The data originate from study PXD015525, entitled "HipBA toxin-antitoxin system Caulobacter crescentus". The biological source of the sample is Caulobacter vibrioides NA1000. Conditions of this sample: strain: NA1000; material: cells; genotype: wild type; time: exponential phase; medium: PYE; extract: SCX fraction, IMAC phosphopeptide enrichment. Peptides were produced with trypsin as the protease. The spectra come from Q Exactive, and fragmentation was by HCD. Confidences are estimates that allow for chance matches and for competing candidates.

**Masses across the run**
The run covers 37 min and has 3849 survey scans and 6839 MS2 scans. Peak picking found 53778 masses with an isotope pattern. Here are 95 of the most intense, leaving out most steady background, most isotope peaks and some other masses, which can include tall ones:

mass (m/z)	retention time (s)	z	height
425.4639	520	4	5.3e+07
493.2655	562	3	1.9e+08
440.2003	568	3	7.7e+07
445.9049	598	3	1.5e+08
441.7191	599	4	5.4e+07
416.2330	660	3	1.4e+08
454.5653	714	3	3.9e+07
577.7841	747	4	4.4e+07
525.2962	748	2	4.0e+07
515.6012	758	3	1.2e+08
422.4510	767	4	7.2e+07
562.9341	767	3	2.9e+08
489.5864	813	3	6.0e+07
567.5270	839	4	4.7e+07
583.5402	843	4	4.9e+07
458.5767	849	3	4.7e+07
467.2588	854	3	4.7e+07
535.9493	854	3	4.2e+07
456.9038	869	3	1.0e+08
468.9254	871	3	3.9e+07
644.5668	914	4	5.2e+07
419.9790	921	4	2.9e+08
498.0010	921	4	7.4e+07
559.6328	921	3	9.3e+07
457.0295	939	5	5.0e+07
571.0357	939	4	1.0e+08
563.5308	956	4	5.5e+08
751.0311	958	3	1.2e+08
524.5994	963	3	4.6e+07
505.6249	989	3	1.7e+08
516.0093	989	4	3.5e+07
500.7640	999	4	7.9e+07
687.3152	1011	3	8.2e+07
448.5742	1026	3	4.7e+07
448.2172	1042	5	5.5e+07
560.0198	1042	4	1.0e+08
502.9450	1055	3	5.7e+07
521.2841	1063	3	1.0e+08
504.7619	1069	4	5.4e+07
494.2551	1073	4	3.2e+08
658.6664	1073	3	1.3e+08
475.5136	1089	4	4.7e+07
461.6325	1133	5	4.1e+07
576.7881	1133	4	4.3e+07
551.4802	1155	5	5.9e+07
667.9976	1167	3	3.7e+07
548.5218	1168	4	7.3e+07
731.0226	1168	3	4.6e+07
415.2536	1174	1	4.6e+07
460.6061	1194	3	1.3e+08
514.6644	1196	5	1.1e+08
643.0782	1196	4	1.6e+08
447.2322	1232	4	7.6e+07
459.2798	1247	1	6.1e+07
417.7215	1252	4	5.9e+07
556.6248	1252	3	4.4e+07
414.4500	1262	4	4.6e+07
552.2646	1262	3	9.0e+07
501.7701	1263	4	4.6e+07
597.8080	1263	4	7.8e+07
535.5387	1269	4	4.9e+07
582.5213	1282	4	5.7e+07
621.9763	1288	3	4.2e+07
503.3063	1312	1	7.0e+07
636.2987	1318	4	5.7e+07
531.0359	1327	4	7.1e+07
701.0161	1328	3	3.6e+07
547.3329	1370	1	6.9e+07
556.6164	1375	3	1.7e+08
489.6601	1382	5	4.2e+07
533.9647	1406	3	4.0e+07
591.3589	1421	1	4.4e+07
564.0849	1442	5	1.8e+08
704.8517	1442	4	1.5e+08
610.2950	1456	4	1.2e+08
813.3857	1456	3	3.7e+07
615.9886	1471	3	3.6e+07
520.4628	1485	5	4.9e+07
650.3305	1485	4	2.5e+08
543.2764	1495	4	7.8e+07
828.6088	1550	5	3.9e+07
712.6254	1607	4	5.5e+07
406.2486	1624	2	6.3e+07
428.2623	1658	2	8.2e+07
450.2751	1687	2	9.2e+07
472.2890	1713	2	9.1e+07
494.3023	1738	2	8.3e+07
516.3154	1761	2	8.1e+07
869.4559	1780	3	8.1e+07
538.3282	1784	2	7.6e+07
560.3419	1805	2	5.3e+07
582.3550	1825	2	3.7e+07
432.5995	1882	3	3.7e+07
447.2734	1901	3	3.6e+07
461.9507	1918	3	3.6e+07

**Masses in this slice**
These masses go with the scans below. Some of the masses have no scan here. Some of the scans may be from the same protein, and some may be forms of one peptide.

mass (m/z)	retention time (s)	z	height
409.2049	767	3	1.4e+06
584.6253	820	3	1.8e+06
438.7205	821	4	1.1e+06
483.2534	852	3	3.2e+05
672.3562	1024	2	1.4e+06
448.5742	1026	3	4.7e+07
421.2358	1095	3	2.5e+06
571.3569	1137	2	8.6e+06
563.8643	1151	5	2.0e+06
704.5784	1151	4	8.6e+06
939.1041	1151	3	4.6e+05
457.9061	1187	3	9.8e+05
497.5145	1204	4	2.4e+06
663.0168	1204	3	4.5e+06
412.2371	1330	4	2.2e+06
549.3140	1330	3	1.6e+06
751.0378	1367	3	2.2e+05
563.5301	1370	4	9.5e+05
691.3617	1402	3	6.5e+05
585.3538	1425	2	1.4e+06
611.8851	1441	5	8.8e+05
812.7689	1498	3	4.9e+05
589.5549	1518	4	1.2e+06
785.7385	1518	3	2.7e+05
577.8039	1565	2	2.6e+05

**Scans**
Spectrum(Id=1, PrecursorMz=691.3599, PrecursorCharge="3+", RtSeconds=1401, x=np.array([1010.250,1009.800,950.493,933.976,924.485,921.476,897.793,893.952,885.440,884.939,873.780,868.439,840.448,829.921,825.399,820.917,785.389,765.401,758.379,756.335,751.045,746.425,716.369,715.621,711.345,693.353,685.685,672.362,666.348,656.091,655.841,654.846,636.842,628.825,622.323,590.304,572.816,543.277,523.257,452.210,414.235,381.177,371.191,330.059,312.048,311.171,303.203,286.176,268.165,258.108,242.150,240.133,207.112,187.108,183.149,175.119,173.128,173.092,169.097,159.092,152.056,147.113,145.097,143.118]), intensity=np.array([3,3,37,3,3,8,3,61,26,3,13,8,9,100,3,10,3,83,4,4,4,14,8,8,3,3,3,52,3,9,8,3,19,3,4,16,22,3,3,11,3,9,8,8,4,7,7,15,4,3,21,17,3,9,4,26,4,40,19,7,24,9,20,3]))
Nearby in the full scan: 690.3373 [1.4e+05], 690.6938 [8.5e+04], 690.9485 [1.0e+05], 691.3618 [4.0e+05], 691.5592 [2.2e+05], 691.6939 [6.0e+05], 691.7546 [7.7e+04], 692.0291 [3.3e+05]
Best match: TALQEWAQGQGRPLPTYR (confidence 0.99)
Labelled peaks: [(145.097, "a2"), (159.092, "immonium W"), (173.092, "b2"), (175.119, "y1"), (242.150, "LQ internal"), (258.108, "QE internal"), (268.165, "b3-18"), (286.176, "b3"), (371.191, "LQE internal"), (414.235, "b4"), (543.277, "b5"), (572.816, "y10^2+"), (636.842, "y11^2+"), (672.362, "y12^2+"), (685.685, "precursor-17^3+"), (711.345, "b6-18"), (746.425, "y6"), (765.401, "y13^2+"), (820.917, "y14-18^2+"), (829.921, "y14^2+"), (884.939, "y15-18^2+"), (885.440, "y15-17^2+"), (893.952, "y15^2+"), (950.493, "y16^2+")]

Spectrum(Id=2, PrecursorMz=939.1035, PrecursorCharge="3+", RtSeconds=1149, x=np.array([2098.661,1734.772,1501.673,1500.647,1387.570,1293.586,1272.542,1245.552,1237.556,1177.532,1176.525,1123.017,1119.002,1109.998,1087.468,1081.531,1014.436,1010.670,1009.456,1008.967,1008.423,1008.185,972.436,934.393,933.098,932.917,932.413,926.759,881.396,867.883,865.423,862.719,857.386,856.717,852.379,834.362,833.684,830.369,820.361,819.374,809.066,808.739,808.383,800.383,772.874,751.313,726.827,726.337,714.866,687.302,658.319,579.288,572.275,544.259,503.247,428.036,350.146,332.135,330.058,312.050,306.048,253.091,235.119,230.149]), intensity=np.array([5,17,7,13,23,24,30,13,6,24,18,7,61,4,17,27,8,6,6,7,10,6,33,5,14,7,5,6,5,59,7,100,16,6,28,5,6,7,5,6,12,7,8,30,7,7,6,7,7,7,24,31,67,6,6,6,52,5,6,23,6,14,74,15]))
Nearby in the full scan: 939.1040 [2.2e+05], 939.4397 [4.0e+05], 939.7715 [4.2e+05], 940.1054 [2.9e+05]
Best match: TKPHDPLYEPHLDGQDGDLDGGPGER (confidence 0.99)
Labelled peaks: [(230.149, "b2"), (235.119, "PH internal"), (253.091, "HD internal"), (350.146, "PHD internal"), (503.247, "PLYE internal"), (572.275, "y6"), (579.288, "b5"), (658.319, "b11^2+"), (687.302, "y7"), (714.866, "b12^2+"), (800.383, "y8"), (819.374, "y16^2+"), (830.369, "y23^3+"), (862.719, "y24^3+"), (867.883, "y17^2+"), (932.413, "y18^2+"), (932.917, "y18^2+ isotope"), (933.098, "precursor-18^3+"), (972.436, "y10"), (1081.531, "b9"), (1087.468, "y11"), (1109.998, "y21-18^2+"), (1119.002, "y21^2+"), (1176.525, "y22^2+"), (1272.542, "y13"), (1293.586, "y24^2+"), (1387.570, "y14"), (1500.647, "y15"), (1734.772, "y17")]

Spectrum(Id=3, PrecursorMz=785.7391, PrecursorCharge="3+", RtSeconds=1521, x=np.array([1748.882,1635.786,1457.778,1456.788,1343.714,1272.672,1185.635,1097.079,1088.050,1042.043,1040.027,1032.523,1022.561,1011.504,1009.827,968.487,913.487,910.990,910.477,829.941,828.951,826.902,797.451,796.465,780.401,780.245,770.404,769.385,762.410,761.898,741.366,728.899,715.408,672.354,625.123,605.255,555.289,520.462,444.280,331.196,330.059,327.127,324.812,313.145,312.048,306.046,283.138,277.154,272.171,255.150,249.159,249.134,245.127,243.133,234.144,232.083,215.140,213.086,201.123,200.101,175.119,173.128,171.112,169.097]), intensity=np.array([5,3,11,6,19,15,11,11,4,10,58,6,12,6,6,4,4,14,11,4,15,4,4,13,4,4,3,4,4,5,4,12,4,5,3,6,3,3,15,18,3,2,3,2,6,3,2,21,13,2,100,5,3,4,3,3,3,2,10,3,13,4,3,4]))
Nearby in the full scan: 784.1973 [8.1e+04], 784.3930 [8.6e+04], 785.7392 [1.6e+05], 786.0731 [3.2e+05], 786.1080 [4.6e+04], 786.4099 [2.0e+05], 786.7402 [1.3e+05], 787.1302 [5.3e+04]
Best match: YLGSDYTVLASYGHIRDLPSK (confidence 0.99)
Labelled peaks: [(171.112, "LG internal"), (173.128, "TV-28 internal"), (201.123, "TV internal"), (234.144, "y2"), (249.159, "a2"), (277.154, "b2"), (331.196, "y3"), (444.280, "y4"), (672.354, "y12^2+"), (715.408, "y6"), (728.899, "y13^2+"), (828.951, "y15^2+"), (910.477, "y16^2+"), (1011.504, "y18^2+"), (1022.561, "y9"), (1040.027, "y19^2+"), (1088.050, "y20-17^2+"), (1185.635, "y10"), (1272.672, "y11"), (1343.714, "y12"), (1456.788, "y13")]

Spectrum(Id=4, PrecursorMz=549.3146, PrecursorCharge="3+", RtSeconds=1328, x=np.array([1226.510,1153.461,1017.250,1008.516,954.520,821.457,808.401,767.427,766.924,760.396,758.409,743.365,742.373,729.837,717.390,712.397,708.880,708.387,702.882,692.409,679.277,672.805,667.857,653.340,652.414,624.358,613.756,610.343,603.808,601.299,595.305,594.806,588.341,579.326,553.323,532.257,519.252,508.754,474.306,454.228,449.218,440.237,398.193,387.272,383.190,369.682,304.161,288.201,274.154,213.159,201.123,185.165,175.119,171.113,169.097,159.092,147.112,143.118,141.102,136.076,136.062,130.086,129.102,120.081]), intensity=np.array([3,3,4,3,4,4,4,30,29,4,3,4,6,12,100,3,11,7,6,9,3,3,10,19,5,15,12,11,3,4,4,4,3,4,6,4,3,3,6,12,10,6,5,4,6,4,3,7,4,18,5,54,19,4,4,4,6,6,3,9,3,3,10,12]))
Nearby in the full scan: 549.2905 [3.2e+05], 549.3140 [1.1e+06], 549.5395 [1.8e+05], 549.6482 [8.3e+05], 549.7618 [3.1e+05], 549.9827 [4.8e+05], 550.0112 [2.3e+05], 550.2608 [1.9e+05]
Best match: LVVDRELEIERFK (confidence 0.99)
Labelled peaks: [(120.081, "immonium F"), (129.102, "y1-18"), (130.086, "y1-17"), (147.112, "y1"), (185.165, "a2"), (213.159, "b2"), (579.326, "y4"), (610.343, "y9^2+"), (667.857, "y10^2+"), (692.409, "y5"), (708.387, "y11-18^2+"), (708.880, "y11-17^2+"), (712.397, "b6"), (717.390, "y11^2+"), (758.409, "y12-17^2+"), (766.924, "y12^2+"), (767.427, "y12^2+ isotope"), (821.457, "y6"), (954.520, "b8")]

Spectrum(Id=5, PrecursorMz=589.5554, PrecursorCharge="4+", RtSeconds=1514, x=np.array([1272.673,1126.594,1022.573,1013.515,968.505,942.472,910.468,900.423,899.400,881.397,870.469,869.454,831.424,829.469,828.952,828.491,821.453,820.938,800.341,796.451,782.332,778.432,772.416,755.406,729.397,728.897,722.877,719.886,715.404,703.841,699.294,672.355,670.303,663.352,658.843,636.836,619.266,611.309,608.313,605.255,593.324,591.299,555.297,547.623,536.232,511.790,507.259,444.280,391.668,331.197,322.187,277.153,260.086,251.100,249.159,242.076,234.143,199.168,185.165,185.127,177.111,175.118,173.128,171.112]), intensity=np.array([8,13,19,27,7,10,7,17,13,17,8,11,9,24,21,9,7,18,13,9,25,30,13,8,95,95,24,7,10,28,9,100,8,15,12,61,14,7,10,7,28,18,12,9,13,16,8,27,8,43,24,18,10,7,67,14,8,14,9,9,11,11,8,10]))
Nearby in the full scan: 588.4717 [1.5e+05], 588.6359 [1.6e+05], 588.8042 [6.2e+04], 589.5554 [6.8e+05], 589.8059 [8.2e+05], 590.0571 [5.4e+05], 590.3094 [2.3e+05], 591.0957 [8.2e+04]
Same neutral mass as scan 3, at another charge and at about the same time. Recurring here: scan 3's y3, y4, y6, y9, y11, y12^2+, y13^2+ and y15^2+.
Best match: YLGSDYTVLASYGHIRDLPSK (confidence 0.99)
Labelled peaks: [(171.112, "LG internal"), (185.127, "LA internal"), (234.143, "y2"), (242.076, "GSD-18 internal"), (249.159, "a2"), (251.100, "SY internal"), (260.086, "GSD internal"), (277.153, "b2"), (331.197, "y3"), (444.280, "y4"), (511.790, "y9^2+"), (536.232, "b5"), (593.324, "y10^2+"), (636.836, "y11^2+"), (663.352, "y12-18^2+"), (672.355, "y12^2+"), (699.294, "b6"), (715.404, "y6"), (719.886, "y13-18^2+"), (728.897, "y13^2+"), (729.397, "y13^2+ isotope"), (778.432, "y14^2+"), (782.332, "b7-18"), (800.341, "b7"), (828.491, "y7"), (828.952, "y15^2+"), (881.397, "b8-18"), (899.400, "b8"), (1022.573, "y9"), (1272.673, "y11")]

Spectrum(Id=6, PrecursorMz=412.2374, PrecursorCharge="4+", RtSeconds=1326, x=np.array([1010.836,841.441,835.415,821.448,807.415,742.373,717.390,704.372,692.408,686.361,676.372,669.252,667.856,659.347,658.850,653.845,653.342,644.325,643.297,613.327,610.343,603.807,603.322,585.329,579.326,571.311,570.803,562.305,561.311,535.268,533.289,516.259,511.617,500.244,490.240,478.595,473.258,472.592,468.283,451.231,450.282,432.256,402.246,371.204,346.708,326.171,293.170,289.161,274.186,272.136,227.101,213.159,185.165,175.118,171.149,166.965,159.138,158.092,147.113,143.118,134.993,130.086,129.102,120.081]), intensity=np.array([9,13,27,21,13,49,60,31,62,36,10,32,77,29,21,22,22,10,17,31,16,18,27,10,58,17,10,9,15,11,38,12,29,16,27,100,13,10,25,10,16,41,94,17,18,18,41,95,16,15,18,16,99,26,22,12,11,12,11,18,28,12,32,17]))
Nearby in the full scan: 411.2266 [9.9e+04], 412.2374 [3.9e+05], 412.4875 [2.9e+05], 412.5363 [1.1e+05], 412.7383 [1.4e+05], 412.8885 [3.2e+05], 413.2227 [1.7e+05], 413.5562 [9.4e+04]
Same neutral mass as scan 4, at another charge and at about the same time. The peaks in common include that scan's b2, y1, y4, y5, y6, y9^2+, y10^2+ and y11^2+.
Best match: LVVDRELEIERFK (confidence 0.99)
Labelled peaks: [(120.081, "immonium F"), (129.102, "y1-18"), (130.086, "y1-17"), (147.113, "y1"), (185.165, "a2"), (213.159, "b2"), (346.708, "y5^2+"), (371.204, "VDR internal"), (450.282, "y3"), (478.595, "y11^3+"), (500.244, "VDRE internal"), (511.617, "y12^3+"), (561.311, "y4-18"), (579.326, "y4"), (610.343, "y9^2+"), (658.850, "y10-18^2+"), (659.347, "y10-17^2+"), (667.856, "y10^2+"), (692.408, "y5"), (717.390, "y11^2+"), (821.448, "y6")]
Looks chimeric with: FRGELTMLGGR, charge 3, m/z 412.89; its peaks: y1 175.118, y3 289.161, y4 402.246, b4 490.240, y5 533.289, b5 603.322, b6 704.372, b7 835.415

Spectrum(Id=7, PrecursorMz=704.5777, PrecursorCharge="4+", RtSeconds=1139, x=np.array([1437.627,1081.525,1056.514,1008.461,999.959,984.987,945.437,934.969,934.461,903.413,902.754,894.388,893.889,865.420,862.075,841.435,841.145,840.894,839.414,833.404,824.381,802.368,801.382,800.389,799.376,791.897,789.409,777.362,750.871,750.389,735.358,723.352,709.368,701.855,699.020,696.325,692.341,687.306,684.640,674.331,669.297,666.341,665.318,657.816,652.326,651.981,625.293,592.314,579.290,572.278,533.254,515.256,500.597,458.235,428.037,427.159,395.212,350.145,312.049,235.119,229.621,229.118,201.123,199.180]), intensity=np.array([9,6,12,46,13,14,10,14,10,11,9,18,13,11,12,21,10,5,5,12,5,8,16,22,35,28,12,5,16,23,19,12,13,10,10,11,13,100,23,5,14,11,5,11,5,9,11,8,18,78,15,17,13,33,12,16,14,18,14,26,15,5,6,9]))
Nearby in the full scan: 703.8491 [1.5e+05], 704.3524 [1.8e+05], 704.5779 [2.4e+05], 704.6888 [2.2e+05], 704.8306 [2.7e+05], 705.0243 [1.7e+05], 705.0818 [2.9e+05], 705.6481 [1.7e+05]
Same neutral mass as scan 2, at another charge and at about the same time. The peaks in common include scan 2's b5, b9, y6, y7 and y8.
Best match: TKPHDPLYEPHLDGQDGDLDGGPGER (confidence 0.90)
Labelled peaks: [(201.123, "LD-28 internal"), (229.118, "LD internal"), (229.621, "y4^2+"), (235.119, "PH internal"), (350.145, "PHD internal"), (395.212, "b7^2+"), (458.235, "y4"), (515.256, "y5"), (572.278, "y6"), (579.290, "b5"), (669.297, "y7-18"), (687.306, "y7"), (800.389, "y8"), (1008.461, "b18^2+"), (1081.525, "b9")]

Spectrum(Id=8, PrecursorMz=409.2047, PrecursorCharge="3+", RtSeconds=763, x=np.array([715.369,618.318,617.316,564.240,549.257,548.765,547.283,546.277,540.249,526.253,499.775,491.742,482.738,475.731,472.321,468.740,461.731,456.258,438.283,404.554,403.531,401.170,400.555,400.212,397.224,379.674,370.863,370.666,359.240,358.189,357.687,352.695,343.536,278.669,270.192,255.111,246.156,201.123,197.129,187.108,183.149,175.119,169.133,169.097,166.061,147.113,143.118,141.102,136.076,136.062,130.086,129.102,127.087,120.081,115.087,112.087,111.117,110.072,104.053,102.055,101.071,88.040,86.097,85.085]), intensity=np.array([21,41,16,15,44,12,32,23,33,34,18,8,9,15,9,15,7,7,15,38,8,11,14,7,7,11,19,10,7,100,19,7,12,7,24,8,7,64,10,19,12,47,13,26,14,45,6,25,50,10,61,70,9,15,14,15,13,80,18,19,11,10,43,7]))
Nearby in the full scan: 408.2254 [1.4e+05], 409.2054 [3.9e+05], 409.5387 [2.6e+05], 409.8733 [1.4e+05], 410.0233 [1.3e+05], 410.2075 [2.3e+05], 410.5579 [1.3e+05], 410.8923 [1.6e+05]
Best match: DREYVRMEK (confidence 0.65); or other (confidence 0.35)
Labelled peaks: [(88.040, "a1"), (102.055, "immonium E"), (104.053, "immonium M"), (112.087, "immonium R-17"), (129.102, "y1-18"), (130.086, "y1-17"), (136.076, "immonium Y"), (147.113, "y1"), (255.111, "b2-17"), (370.863, "y8^3+"), (401.170, "b3"), (403.531, "precursor-17^3+"), (468.740, "y7-18^2+"), (475.731, "b7^2+"), (540.249, "b8^2+"), (546.277, "y4-17"), (547.283, "y8-17^2+"), (564.240, "b4")]

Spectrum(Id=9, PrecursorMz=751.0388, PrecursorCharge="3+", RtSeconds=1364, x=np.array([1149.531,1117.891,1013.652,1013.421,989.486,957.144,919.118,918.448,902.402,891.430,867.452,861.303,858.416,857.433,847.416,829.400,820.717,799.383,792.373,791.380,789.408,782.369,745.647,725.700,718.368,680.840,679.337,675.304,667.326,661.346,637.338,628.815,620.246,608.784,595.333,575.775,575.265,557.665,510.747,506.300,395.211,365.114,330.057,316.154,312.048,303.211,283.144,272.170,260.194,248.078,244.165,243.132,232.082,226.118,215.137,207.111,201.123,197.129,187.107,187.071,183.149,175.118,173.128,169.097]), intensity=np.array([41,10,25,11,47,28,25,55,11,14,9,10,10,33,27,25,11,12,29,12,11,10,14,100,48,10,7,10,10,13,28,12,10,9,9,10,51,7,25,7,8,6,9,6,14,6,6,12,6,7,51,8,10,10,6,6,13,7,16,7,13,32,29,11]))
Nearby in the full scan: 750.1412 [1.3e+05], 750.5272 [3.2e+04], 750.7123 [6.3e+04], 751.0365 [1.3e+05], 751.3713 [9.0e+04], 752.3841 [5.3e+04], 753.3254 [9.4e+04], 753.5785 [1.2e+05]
Best match: NGRFGPYVEELAAEGSSDKPK (confidence 0.99)
Labelled peaks: [(244.165, "y2"), (510.747, "b9^2+"), (575.265, "b10^2+"), (661.346, "y6"), (667.326, "b12^2+"), (680.840, "y13^2+"), (718.368, "y7"), (792.373, "b7"), (829.400, "y8-18"), (847.416, "y8"), (891.430, "b8"), (918.448, "y9"), (989.486, "y10"), (1149.531, "b10")]

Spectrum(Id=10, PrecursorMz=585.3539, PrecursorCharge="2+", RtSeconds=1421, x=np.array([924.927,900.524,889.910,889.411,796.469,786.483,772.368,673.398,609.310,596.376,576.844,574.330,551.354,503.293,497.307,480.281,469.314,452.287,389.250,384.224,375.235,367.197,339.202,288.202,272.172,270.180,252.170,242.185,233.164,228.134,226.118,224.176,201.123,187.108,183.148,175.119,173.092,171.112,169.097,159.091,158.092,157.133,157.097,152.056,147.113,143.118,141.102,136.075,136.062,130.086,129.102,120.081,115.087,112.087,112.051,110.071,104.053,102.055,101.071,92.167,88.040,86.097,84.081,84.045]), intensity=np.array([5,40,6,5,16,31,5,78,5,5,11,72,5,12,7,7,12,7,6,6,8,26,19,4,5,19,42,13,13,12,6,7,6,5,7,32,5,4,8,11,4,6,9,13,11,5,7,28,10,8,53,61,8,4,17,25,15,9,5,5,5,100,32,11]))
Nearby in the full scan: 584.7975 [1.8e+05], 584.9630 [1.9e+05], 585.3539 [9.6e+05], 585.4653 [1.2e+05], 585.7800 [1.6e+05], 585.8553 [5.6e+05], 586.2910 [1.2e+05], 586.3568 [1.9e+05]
Best match: [+27.9949]-KLNLVAQSIR (confidence 0.65); or other (confidence 0.35)
Labelled peaks: [(84.045, "immonium Q-17"), (84.081, "immonium K-17"), (86.097, "immonium L/I"), (101.071, "immonium Q"), (112.087, "immonium R-17"), (129.102, "a1"), (143.118, "VA-28 internal"), (157.097, "b1"), (158.092, "y1-17"), (171.112, "VA internal"), (175.119, "y1"), (201.123, "SI internal"), (228.134, "LN internal"), (242.185, "a2"), (252.170, "b2-18"), (270.180, "b2"), (288.202, "y2"), (367.197, "b3-17"), (375.235, "y3"), (384.224, "b3"), (469.314, "a4"), (480.281, "b4-17"), (497.307, "b4"), (503.293, "y4"), (574.330, "y5"), (576.844, "precursor-17^2+"), (596.376, "b5"), (673.398, "y6"), (786.483, "y7"), (900.524, "y8")]

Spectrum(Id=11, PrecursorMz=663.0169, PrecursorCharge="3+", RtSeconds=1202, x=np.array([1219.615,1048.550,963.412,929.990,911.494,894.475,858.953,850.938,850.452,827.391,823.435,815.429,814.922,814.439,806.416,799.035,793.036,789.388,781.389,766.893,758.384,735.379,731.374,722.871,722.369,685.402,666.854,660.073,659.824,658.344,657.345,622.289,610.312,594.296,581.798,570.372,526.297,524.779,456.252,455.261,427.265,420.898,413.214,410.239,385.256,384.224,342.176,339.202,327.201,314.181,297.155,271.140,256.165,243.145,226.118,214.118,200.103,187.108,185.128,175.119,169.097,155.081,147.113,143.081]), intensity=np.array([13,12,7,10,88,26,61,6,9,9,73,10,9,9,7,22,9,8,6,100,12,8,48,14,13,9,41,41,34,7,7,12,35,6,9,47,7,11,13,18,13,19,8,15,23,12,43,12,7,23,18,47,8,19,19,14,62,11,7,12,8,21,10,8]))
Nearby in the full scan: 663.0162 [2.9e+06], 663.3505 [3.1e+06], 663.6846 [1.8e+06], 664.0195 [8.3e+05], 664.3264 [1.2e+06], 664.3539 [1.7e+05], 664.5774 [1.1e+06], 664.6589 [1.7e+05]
Best match: GAAAALAELGNHPEDGKPIR (confidence 0.99)
Labelled peaks: [(143.081, "AA internal"), (175.119, "y1"), (185.128, "AL internal"), (200.103, "b3"), (214.118, "AAA internal"), (243.145, "a4"), (256.165, "AAL internal"), (271.140, "b4"), (314.181, "a5"), (327.201, "AAAL internal"), (342.176, "b5"), (385.256, "y3"), (427.265, "a6"), (455.261, "b6"), (456.252, "y8^2+"), (524.779, "y9^2+"), (526.297, "b7"), (570.372, "y5"), (581.798, "y10^2+"), (610.312, "y11^2+"), (657.345, "precursor-17^3+"), (658.344, "y12-17^2+"), (666.854, "y12^2+"), (685.402, "y6"), (722.369, "y13-18^2+"), (722.871, "y13-18^2+ isotope"), (731.374, "y13^2+"), (758.384, "y14-17^2+"), (766.893, "y14^2+"), (814.439, "y7"), (814.922, "y15-17^2+"), (815.429, "y15-17^2+ isotope"), (823.435, "y15^2+"), (858.953, "y16^2+"), (894.475, "y17^2+"), (911.494, "y8"), (929.990, "y18^2+"), (1048.550, "y9"), (1219.615, "y11")]

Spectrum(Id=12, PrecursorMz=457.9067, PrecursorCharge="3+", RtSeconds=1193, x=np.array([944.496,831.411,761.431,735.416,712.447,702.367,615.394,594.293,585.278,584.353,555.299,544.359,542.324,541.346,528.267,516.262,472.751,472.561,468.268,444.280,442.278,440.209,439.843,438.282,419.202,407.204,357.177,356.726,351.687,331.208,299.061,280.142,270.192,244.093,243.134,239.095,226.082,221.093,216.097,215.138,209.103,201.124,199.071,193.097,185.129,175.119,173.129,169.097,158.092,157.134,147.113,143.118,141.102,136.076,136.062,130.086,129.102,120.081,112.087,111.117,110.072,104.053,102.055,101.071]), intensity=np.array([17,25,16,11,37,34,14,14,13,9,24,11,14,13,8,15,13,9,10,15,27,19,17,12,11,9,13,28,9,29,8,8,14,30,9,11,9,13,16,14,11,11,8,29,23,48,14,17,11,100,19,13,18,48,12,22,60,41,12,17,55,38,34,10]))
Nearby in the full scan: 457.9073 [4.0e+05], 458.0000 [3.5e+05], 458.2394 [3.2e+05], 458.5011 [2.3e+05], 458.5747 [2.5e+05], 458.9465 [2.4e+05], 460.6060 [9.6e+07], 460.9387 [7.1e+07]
Best match: ALNELEFSHK[+27.9949]R (confidence 0.90)
Labelled peaks: [(102.055, "immonium E"), (110.072, "immonium H"), (112.087, "immonium R-17"), (120.081, "immonium F"), (157.134, "a2"), (158.092, "y1-17"), (175.119, "y1"), (185.129, "b2"), (331.208, "y2"), (351.687, "y5^2+"), (357.177, "LNE internal"), (407.204, "y6-18^2+"), (468.268, "y3"), (472.751, "y7^2+"), (528.267, "y8-18^2+"), (555.299, "y4"), (594.293, "y9^2+"), (702.367, "y5"), (831.411, "y6"), (944.496, "y7")]

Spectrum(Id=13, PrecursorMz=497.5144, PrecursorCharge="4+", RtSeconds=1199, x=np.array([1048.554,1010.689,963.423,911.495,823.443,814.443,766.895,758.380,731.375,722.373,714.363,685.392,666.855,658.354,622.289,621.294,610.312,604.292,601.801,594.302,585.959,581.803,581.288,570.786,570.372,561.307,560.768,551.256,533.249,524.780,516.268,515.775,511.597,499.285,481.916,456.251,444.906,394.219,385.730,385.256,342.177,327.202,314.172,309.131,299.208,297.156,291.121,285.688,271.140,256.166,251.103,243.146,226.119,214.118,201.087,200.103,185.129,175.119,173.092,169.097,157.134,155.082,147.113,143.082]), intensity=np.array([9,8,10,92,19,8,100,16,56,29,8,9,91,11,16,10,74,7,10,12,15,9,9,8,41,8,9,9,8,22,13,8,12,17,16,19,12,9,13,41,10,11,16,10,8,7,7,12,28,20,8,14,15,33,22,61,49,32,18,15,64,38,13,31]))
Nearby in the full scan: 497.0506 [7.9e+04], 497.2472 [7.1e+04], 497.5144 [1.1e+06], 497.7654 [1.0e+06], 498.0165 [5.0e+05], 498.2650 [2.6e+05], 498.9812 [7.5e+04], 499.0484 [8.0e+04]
The same neutral mass as scan 11, at another charge and at about the same time. Recurring here: that scan's y9, y9^2+, y10^2+, y11^2+, y12^2+, y13^2+, y14^2+ and y15^2+.
Best match: GAAAALAELGNHPEDGKPIR (confidence 0.99)
Labelled peaks: [(143.082, "AA internal"), (157.134, "AL-28 internal"), (173.092, "AE-28 internal"), (175.119, "y1"), (185.129, "AL internal"), (200.103, "b3"), (201.087, "AE internal"), (214.118, "AAA internal"), (243.146, "a4"), (256.166, "AAL internal"), (271.140, "b4"), (285.688, "y5^2+"), (309.131, "GNH internal"), (314.172, "LAE internal"), (327.202, "AAAL internal"), (342.177, "b5"), (385.256, "y3"), (444.906, "y12^3+"), (456.251, "y8^2+"), (511.597, "y14^3+"), (515.775, "y9-18^2+"), (516.268, "y9-17^2+"), (524.780, "y9^2+"), (570.372, "y5"), (581.803, "y10^2+"), (601.801, "y11-17^2+"), (610.312, "y11^2+"), (666.855, "y12^2+"), (722.373, "y13-18^2+"), (731.375, "y13^2+"), (758.380, "y14-17^2+"), (766.895, "y14^2+"), (814.443, "y7"), (823.443, "y15^2+"), (911.495, "y8"), (1048.554, "y9")]

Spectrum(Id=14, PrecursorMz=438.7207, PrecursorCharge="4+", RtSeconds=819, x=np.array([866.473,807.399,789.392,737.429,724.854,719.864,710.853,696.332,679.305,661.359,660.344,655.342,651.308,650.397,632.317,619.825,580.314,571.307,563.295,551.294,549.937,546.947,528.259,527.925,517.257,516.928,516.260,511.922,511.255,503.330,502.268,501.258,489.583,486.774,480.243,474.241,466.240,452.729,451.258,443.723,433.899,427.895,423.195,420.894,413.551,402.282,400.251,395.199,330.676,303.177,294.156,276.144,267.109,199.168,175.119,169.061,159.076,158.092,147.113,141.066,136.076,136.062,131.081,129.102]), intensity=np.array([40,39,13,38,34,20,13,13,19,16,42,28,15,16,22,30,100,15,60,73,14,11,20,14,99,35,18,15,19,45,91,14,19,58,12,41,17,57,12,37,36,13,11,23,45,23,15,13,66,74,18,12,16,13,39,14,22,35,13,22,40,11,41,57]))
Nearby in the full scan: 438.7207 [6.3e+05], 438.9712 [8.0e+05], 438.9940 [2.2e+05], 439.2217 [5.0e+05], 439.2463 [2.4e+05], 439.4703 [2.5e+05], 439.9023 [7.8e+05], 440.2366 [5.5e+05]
Best match: NAQEAHEAIRPTAMGR (confidence 0.98)
Labelled peaks: [(158.092, "a2"), (169.061, "b2-17"), (175.119, "y1"), (413.551, "y11^3+"), (451.258, "y8^2+"), (480.243, "y13^3+"), (486.774, "y9^2+"), (517.257, "y5-18"), (551.294, "y10^2+"), (619.825, "y11^2+"), (632.317, "y6"), (651.308, "b12-17^2+"), (655.342, "y12^2+"), (710.853, "y13-18^2+"), (719.864, "y13^2+")]

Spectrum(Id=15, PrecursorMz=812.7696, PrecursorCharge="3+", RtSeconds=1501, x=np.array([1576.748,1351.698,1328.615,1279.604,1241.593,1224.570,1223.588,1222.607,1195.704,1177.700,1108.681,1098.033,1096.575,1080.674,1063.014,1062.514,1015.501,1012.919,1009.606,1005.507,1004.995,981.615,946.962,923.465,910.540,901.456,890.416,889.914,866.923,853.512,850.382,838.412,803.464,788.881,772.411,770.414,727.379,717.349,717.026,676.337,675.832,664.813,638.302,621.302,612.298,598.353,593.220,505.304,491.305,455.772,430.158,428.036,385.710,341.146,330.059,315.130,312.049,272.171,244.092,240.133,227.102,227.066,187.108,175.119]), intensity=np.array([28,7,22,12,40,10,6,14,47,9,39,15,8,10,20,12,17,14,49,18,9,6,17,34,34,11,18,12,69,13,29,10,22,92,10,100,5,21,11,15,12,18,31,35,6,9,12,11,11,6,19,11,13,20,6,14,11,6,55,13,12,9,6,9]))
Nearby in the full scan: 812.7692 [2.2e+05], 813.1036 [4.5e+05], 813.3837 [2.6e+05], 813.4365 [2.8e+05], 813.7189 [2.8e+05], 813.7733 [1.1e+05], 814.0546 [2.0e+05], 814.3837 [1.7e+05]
Best match: VIRELLEGVVSPENMPTGDRPK (confidence 0.90)
Labelled peaks: [(341.146, "PEN internal"), (385.710, "y7^2+"), (455.772, "b8^2+"), (505.304, "b9^2+"), (598.353, "b11^2+"), (612.298, "y11-18^2+"), (621.302, "y11^2+"), (664.813, "y12^2+"), (770.414, "y7"), (853.512, "b7"), (901.456, "y8"), (910.540, "b8"), (1009.606, "b9"), (1015.501, "y9"), (1080.674, "a10"), (1108.681, "b10"), (1177.700, "b11-18"), (1195.704, "b11"), (1223.588, "y11-18"), (1224.570, "y11-17"), (1241.593, "y11"), (1328.615, "y12")]
Looks chimeric with: DQADYIGVPEAGPFKPDHYRY, charge 3, m/z 813.39; its peaks: b2 244.092, b3 315.130, b4 430.158, b5 593.220, y4 638.302, y6 850.382, y9 1222.607, y13 1576.748

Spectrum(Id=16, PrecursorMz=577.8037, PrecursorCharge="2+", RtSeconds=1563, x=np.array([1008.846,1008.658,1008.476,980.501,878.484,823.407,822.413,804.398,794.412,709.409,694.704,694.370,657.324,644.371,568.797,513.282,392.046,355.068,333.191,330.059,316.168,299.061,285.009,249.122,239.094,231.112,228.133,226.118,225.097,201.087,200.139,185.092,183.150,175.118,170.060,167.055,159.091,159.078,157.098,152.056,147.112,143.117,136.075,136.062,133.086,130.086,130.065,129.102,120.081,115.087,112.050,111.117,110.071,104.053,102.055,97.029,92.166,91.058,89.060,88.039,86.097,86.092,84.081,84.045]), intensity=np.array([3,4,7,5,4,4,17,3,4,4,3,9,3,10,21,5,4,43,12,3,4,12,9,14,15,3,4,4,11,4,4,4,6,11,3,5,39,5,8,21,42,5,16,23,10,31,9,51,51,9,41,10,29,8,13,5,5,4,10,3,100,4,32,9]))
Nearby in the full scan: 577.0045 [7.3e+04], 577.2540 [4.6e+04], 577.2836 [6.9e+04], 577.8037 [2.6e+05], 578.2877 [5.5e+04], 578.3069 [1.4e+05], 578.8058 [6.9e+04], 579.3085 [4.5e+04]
Best match: EFLREFWK (confidence 0.60); or other (confidence 0.40)
Labelled peaks: [(84.045, "immonium E-18"), (84.081, "immonium K-17"), (86.097, "immonium L/I"), (102.055, "a1"), (120.081, "immonium F"), (129.102, "y1-18"), (130.086, "y1-17"), (147.112, "y1"), (159.091, "immonium W"), (249.122, "a2"), (316.168, "y2-17"), (333.191, "y2"), (513.282, "y7^2+"), (568.797, "precursor-18^2+"), (794.412, "a6"), (804.398, "b6-18"), (822.413, "b6"), (878.484, "y6")]

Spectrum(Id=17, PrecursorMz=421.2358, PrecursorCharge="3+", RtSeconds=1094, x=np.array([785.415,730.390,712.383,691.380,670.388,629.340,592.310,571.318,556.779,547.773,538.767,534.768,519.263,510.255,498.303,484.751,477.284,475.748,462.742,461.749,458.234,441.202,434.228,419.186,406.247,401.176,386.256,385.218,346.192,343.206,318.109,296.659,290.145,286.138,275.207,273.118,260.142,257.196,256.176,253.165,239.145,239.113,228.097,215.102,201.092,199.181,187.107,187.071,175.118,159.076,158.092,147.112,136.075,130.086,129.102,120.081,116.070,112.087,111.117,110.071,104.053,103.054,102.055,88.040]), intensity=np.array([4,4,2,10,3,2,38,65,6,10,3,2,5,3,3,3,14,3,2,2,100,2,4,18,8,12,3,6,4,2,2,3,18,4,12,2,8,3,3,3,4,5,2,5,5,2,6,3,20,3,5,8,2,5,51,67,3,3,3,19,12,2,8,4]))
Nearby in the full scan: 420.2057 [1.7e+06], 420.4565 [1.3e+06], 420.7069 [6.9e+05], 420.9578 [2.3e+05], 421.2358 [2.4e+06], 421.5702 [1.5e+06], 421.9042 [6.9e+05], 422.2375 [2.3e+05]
Best match: RVSDIVDAMKK (confidence 0.99)
Labelled peaks: [(88.040, "immonium D"), (104.053, "immonium M"), (112.087, "immonium R-17"), (120.081, "b2-17^2+"), (129.102, "y1-18"), (130.086, "y1-17"), (147.112, "y1"), (159.076, "DA-28 internal"), (187.071, "DA internal"), (187.107, "VS internal"), (215.102, "VD internal"), (239.145, "y4^2+"), (256.176, "b2"), (257.196, "y2-18"), (260.142, "MK internal"), (275.207, "y2"), (286.138, "VDA internal"), (296.659, "y5^2+"), (318.109, "DAM internal"), (343.206, "b3"), (346.192, "y6^2+"), (406.247, "y3"), (458.234, "b4"), (477.284, "y4"), (571.318, "b5"), (592.310, "y5"), (670.388, "b6"), (691.380, "y6"), (785.415, "b7")]
Looks chimeric with: LRDLMTHTSGFEDR, charge 4, m/z 420.21; its peaks: y1 175.118, y2 290.145, b3 385.218, y3 419.186, b4 498.303, b5 629.340, b6 730.390

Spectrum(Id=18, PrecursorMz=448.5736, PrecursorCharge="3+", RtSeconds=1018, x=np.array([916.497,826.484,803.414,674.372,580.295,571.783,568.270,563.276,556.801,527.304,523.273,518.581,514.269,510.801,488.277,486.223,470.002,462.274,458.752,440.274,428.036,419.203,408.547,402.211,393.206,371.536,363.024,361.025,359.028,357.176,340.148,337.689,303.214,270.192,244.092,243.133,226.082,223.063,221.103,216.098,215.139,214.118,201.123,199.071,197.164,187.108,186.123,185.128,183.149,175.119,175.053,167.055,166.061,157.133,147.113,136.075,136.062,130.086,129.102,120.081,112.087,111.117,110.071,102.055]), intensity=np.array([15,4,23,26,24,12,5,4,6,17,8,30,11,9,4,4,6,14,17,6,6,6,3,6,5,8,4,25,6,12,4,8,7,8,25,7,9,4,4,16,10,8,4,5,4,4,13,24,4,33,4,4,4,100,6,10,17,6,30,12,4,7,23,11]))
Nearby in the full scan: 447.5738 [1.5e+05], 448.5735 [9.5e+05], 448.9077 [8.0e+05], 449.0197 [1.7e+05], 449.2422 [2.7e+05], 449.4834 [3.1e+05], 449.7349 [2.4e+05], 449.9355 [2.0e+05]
Against scan 12, the neutral mass is about 28.00 Da lighter. Recurring here: scan 12's b2 and y1. Moved by the same mass, divided by the ion's charge: scan 12's y2 to 303.214, y3 to 440.274, y4 to 527.304, y5 to 674.372, y5^2+ to 337.689.
Best match: ALNELEFSHKR (confidence 0.99)
Labelled peaks: [(102.055, "immonium E"), (110.071, "immonium H"), (112.087, "immonium R-17"), (120.081, "immonium F"), (157.133, "a2"), (175.119, "y1"), (185.128, "b2"), (215.139, "EL-28 internal"), (216.098, "NE-28 internal"), (226.082, "NE-18 internal"), (243.133, "EL internal"), (244.092, "NE internal"), (303.214, "y2"), (337.689, "y5^2+"), (357.176, "LNE internal"), (393.206, "y6-18^2+"), (402.211, "y6^2+"), (440.274, "y3"), (458.752, "y7^2+"), (514.269, "y8-18^2+"), (523.273, "y8^2+"), (527.304, "y4"), (571.783, "y9-17^2+"), (580.295, "y9^2+"), (674.372, "y5"), (803.414, "y6"), (916.497, "y7")]

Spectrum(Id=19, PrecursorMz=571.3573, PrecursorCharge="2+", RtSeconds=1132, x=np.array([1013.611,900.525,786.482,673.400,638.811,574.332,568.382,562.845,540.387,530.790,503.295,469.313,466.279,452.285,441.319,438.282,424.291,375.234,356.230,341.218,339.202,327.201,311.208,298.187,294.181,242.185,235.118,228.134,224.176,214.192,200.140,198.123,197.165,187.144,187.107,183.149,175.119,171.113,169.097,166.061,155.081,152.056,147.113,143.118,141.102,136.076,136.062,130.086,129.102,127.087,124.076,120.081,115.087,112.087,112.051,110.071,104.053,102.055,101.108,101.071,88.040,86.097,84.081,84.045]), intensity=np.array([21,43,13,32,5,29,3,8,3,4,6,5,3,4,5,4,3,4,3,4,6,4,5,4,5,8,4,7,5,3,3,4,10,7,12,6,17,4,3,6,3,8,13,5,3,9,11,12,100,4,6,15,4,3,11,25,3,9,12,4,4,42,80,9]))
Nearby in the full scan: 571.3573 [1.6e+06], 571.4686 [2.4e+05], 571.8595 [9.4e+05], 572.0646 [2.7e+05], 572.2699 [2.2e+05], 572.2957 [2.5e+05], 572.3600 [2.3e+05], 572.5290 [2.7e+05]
Best match: KLNLVAQSIR (confidence 0.99)
Labelled peaks: [(84.045, "immonium Q-17"), (84.081, "immonium K-17"), (86.097, "immonium L/I"), (101.071, "immonium Q"), (101.108, "a1"), (112.087, "immonium R-17"), (175.119, "y1"), (214.192, "a2"), (224.176, "b2-18"), (242.185, "b2"), (311.208, "b6-18^2+"), (327.201, "NLV internal"), (339.202, "b3-17"), (341.218, "LNL internal"), (356.230, "b3"), (375.234, "y3"), (441.319, "a4"), (452.285, "b4-17"), (469.313, "b4"), (503.295, "y4"), (540.387, "a5"), (562.845, "precursor-17^2+"), (568.382, "b5"), (574.332, "y5"), (673.400, "y6"), (786.482, "y7"), (900.525, "y8"), (1013.611, "y9")]

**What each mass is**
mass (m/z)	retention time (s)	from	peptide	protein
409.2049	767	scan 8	DREYVRMEK (uncertain)	topA, if the peptide is right
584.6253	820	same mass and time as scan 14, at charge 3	NAQEAHEAIRPTAMGR	topA
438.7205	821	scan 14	NAQEAHEAIRPTAMGR	topA
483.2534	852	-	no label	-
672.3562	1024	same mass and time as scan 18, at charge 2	ALNELEFSHKR	rplV
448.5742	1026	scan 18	ALNELEFSHKR	rplV
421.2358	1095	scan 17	RVSDIVDAMKK	topA
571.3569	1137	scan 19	KLNLVAQSIR	rplV
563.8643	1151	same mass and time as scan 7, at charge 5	TKPHDPLYEPHLDGQDGDLDGGPGER	Pseudouridine synthase (A0A0H3C6A3)
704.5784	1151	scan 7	TKPHDPLYEPHLDGQDGDLDGGPGER	Pseudouridine synthase (A0A0H3C6A3)
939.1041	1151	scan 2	TKPHDPLYEPHLDGQDGDLDGGPGER	Pseudouridine synthase (A0A0H3C6A3)
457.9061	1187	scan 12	ALNELEFSHK[+27.9949]R	rplV
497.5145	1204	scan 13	GAAAALAELGNHPEDGKPIR	topA
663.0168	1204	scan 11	GAAAALAELGNHPEDGKPIR	topA
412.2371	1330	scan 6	LVVDRELEIERFK	topA
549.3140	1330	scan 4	LVVDRELEIERFK	topA
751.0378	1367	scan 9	NGRFGPYVEELAAEGSSDKPK	topA
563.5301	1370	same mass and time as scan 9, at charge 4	NGRFGPYVEELAAEGSSDKPK	topA
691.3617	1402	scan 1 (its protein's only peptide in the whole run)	TALQEWAQGQGRPLPTYR	rnc (rests on one peptide)
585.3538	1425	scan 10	[+27.9949]-KLNLVAQSIR (uncertain)	rplV, if the peptide is right
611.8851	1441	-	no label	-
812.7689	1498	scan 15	VIRELLEGVVSPENMPTGDRPK	Pseudouridine synthase (A0A0H3C6A3)
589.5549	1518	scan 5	YLGSDYTVLASYGHIRDLPSK	topA
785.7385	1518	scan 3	YLGSDYTVLASYGHIRDLPSK	topA
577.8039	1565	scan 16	EFLREFWK (uncertain)	topA, if the peptide is right

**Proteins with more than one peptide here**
- Scans 2, 7 and 15: 2 peptides of Pseudouridine synthase (CCNA_00230, A0A0H3C6A3). These scans cover residues 2-27 and 257-278 of its 412 residues.
- Scans 3, 4, 5, 6, 9, 11, 13, 14 and 17: 6 peptides of DNA topoisomerase 1 (topA, A0A0H3CA12). These scans cover residues 18-38, 61-71, 176-188, 344-359, 662-682 and 771-790 of its 899 residues. Scans 8 and 16 may belong here too.
- Scans 12, 18 and 19: 2 peptides of Large ribosomal subunit protein uL22 (rplV, Q9A8U8). These scans cover residues 28-37 and 44-54 of its 126 residues. Scan 10 may belong here too.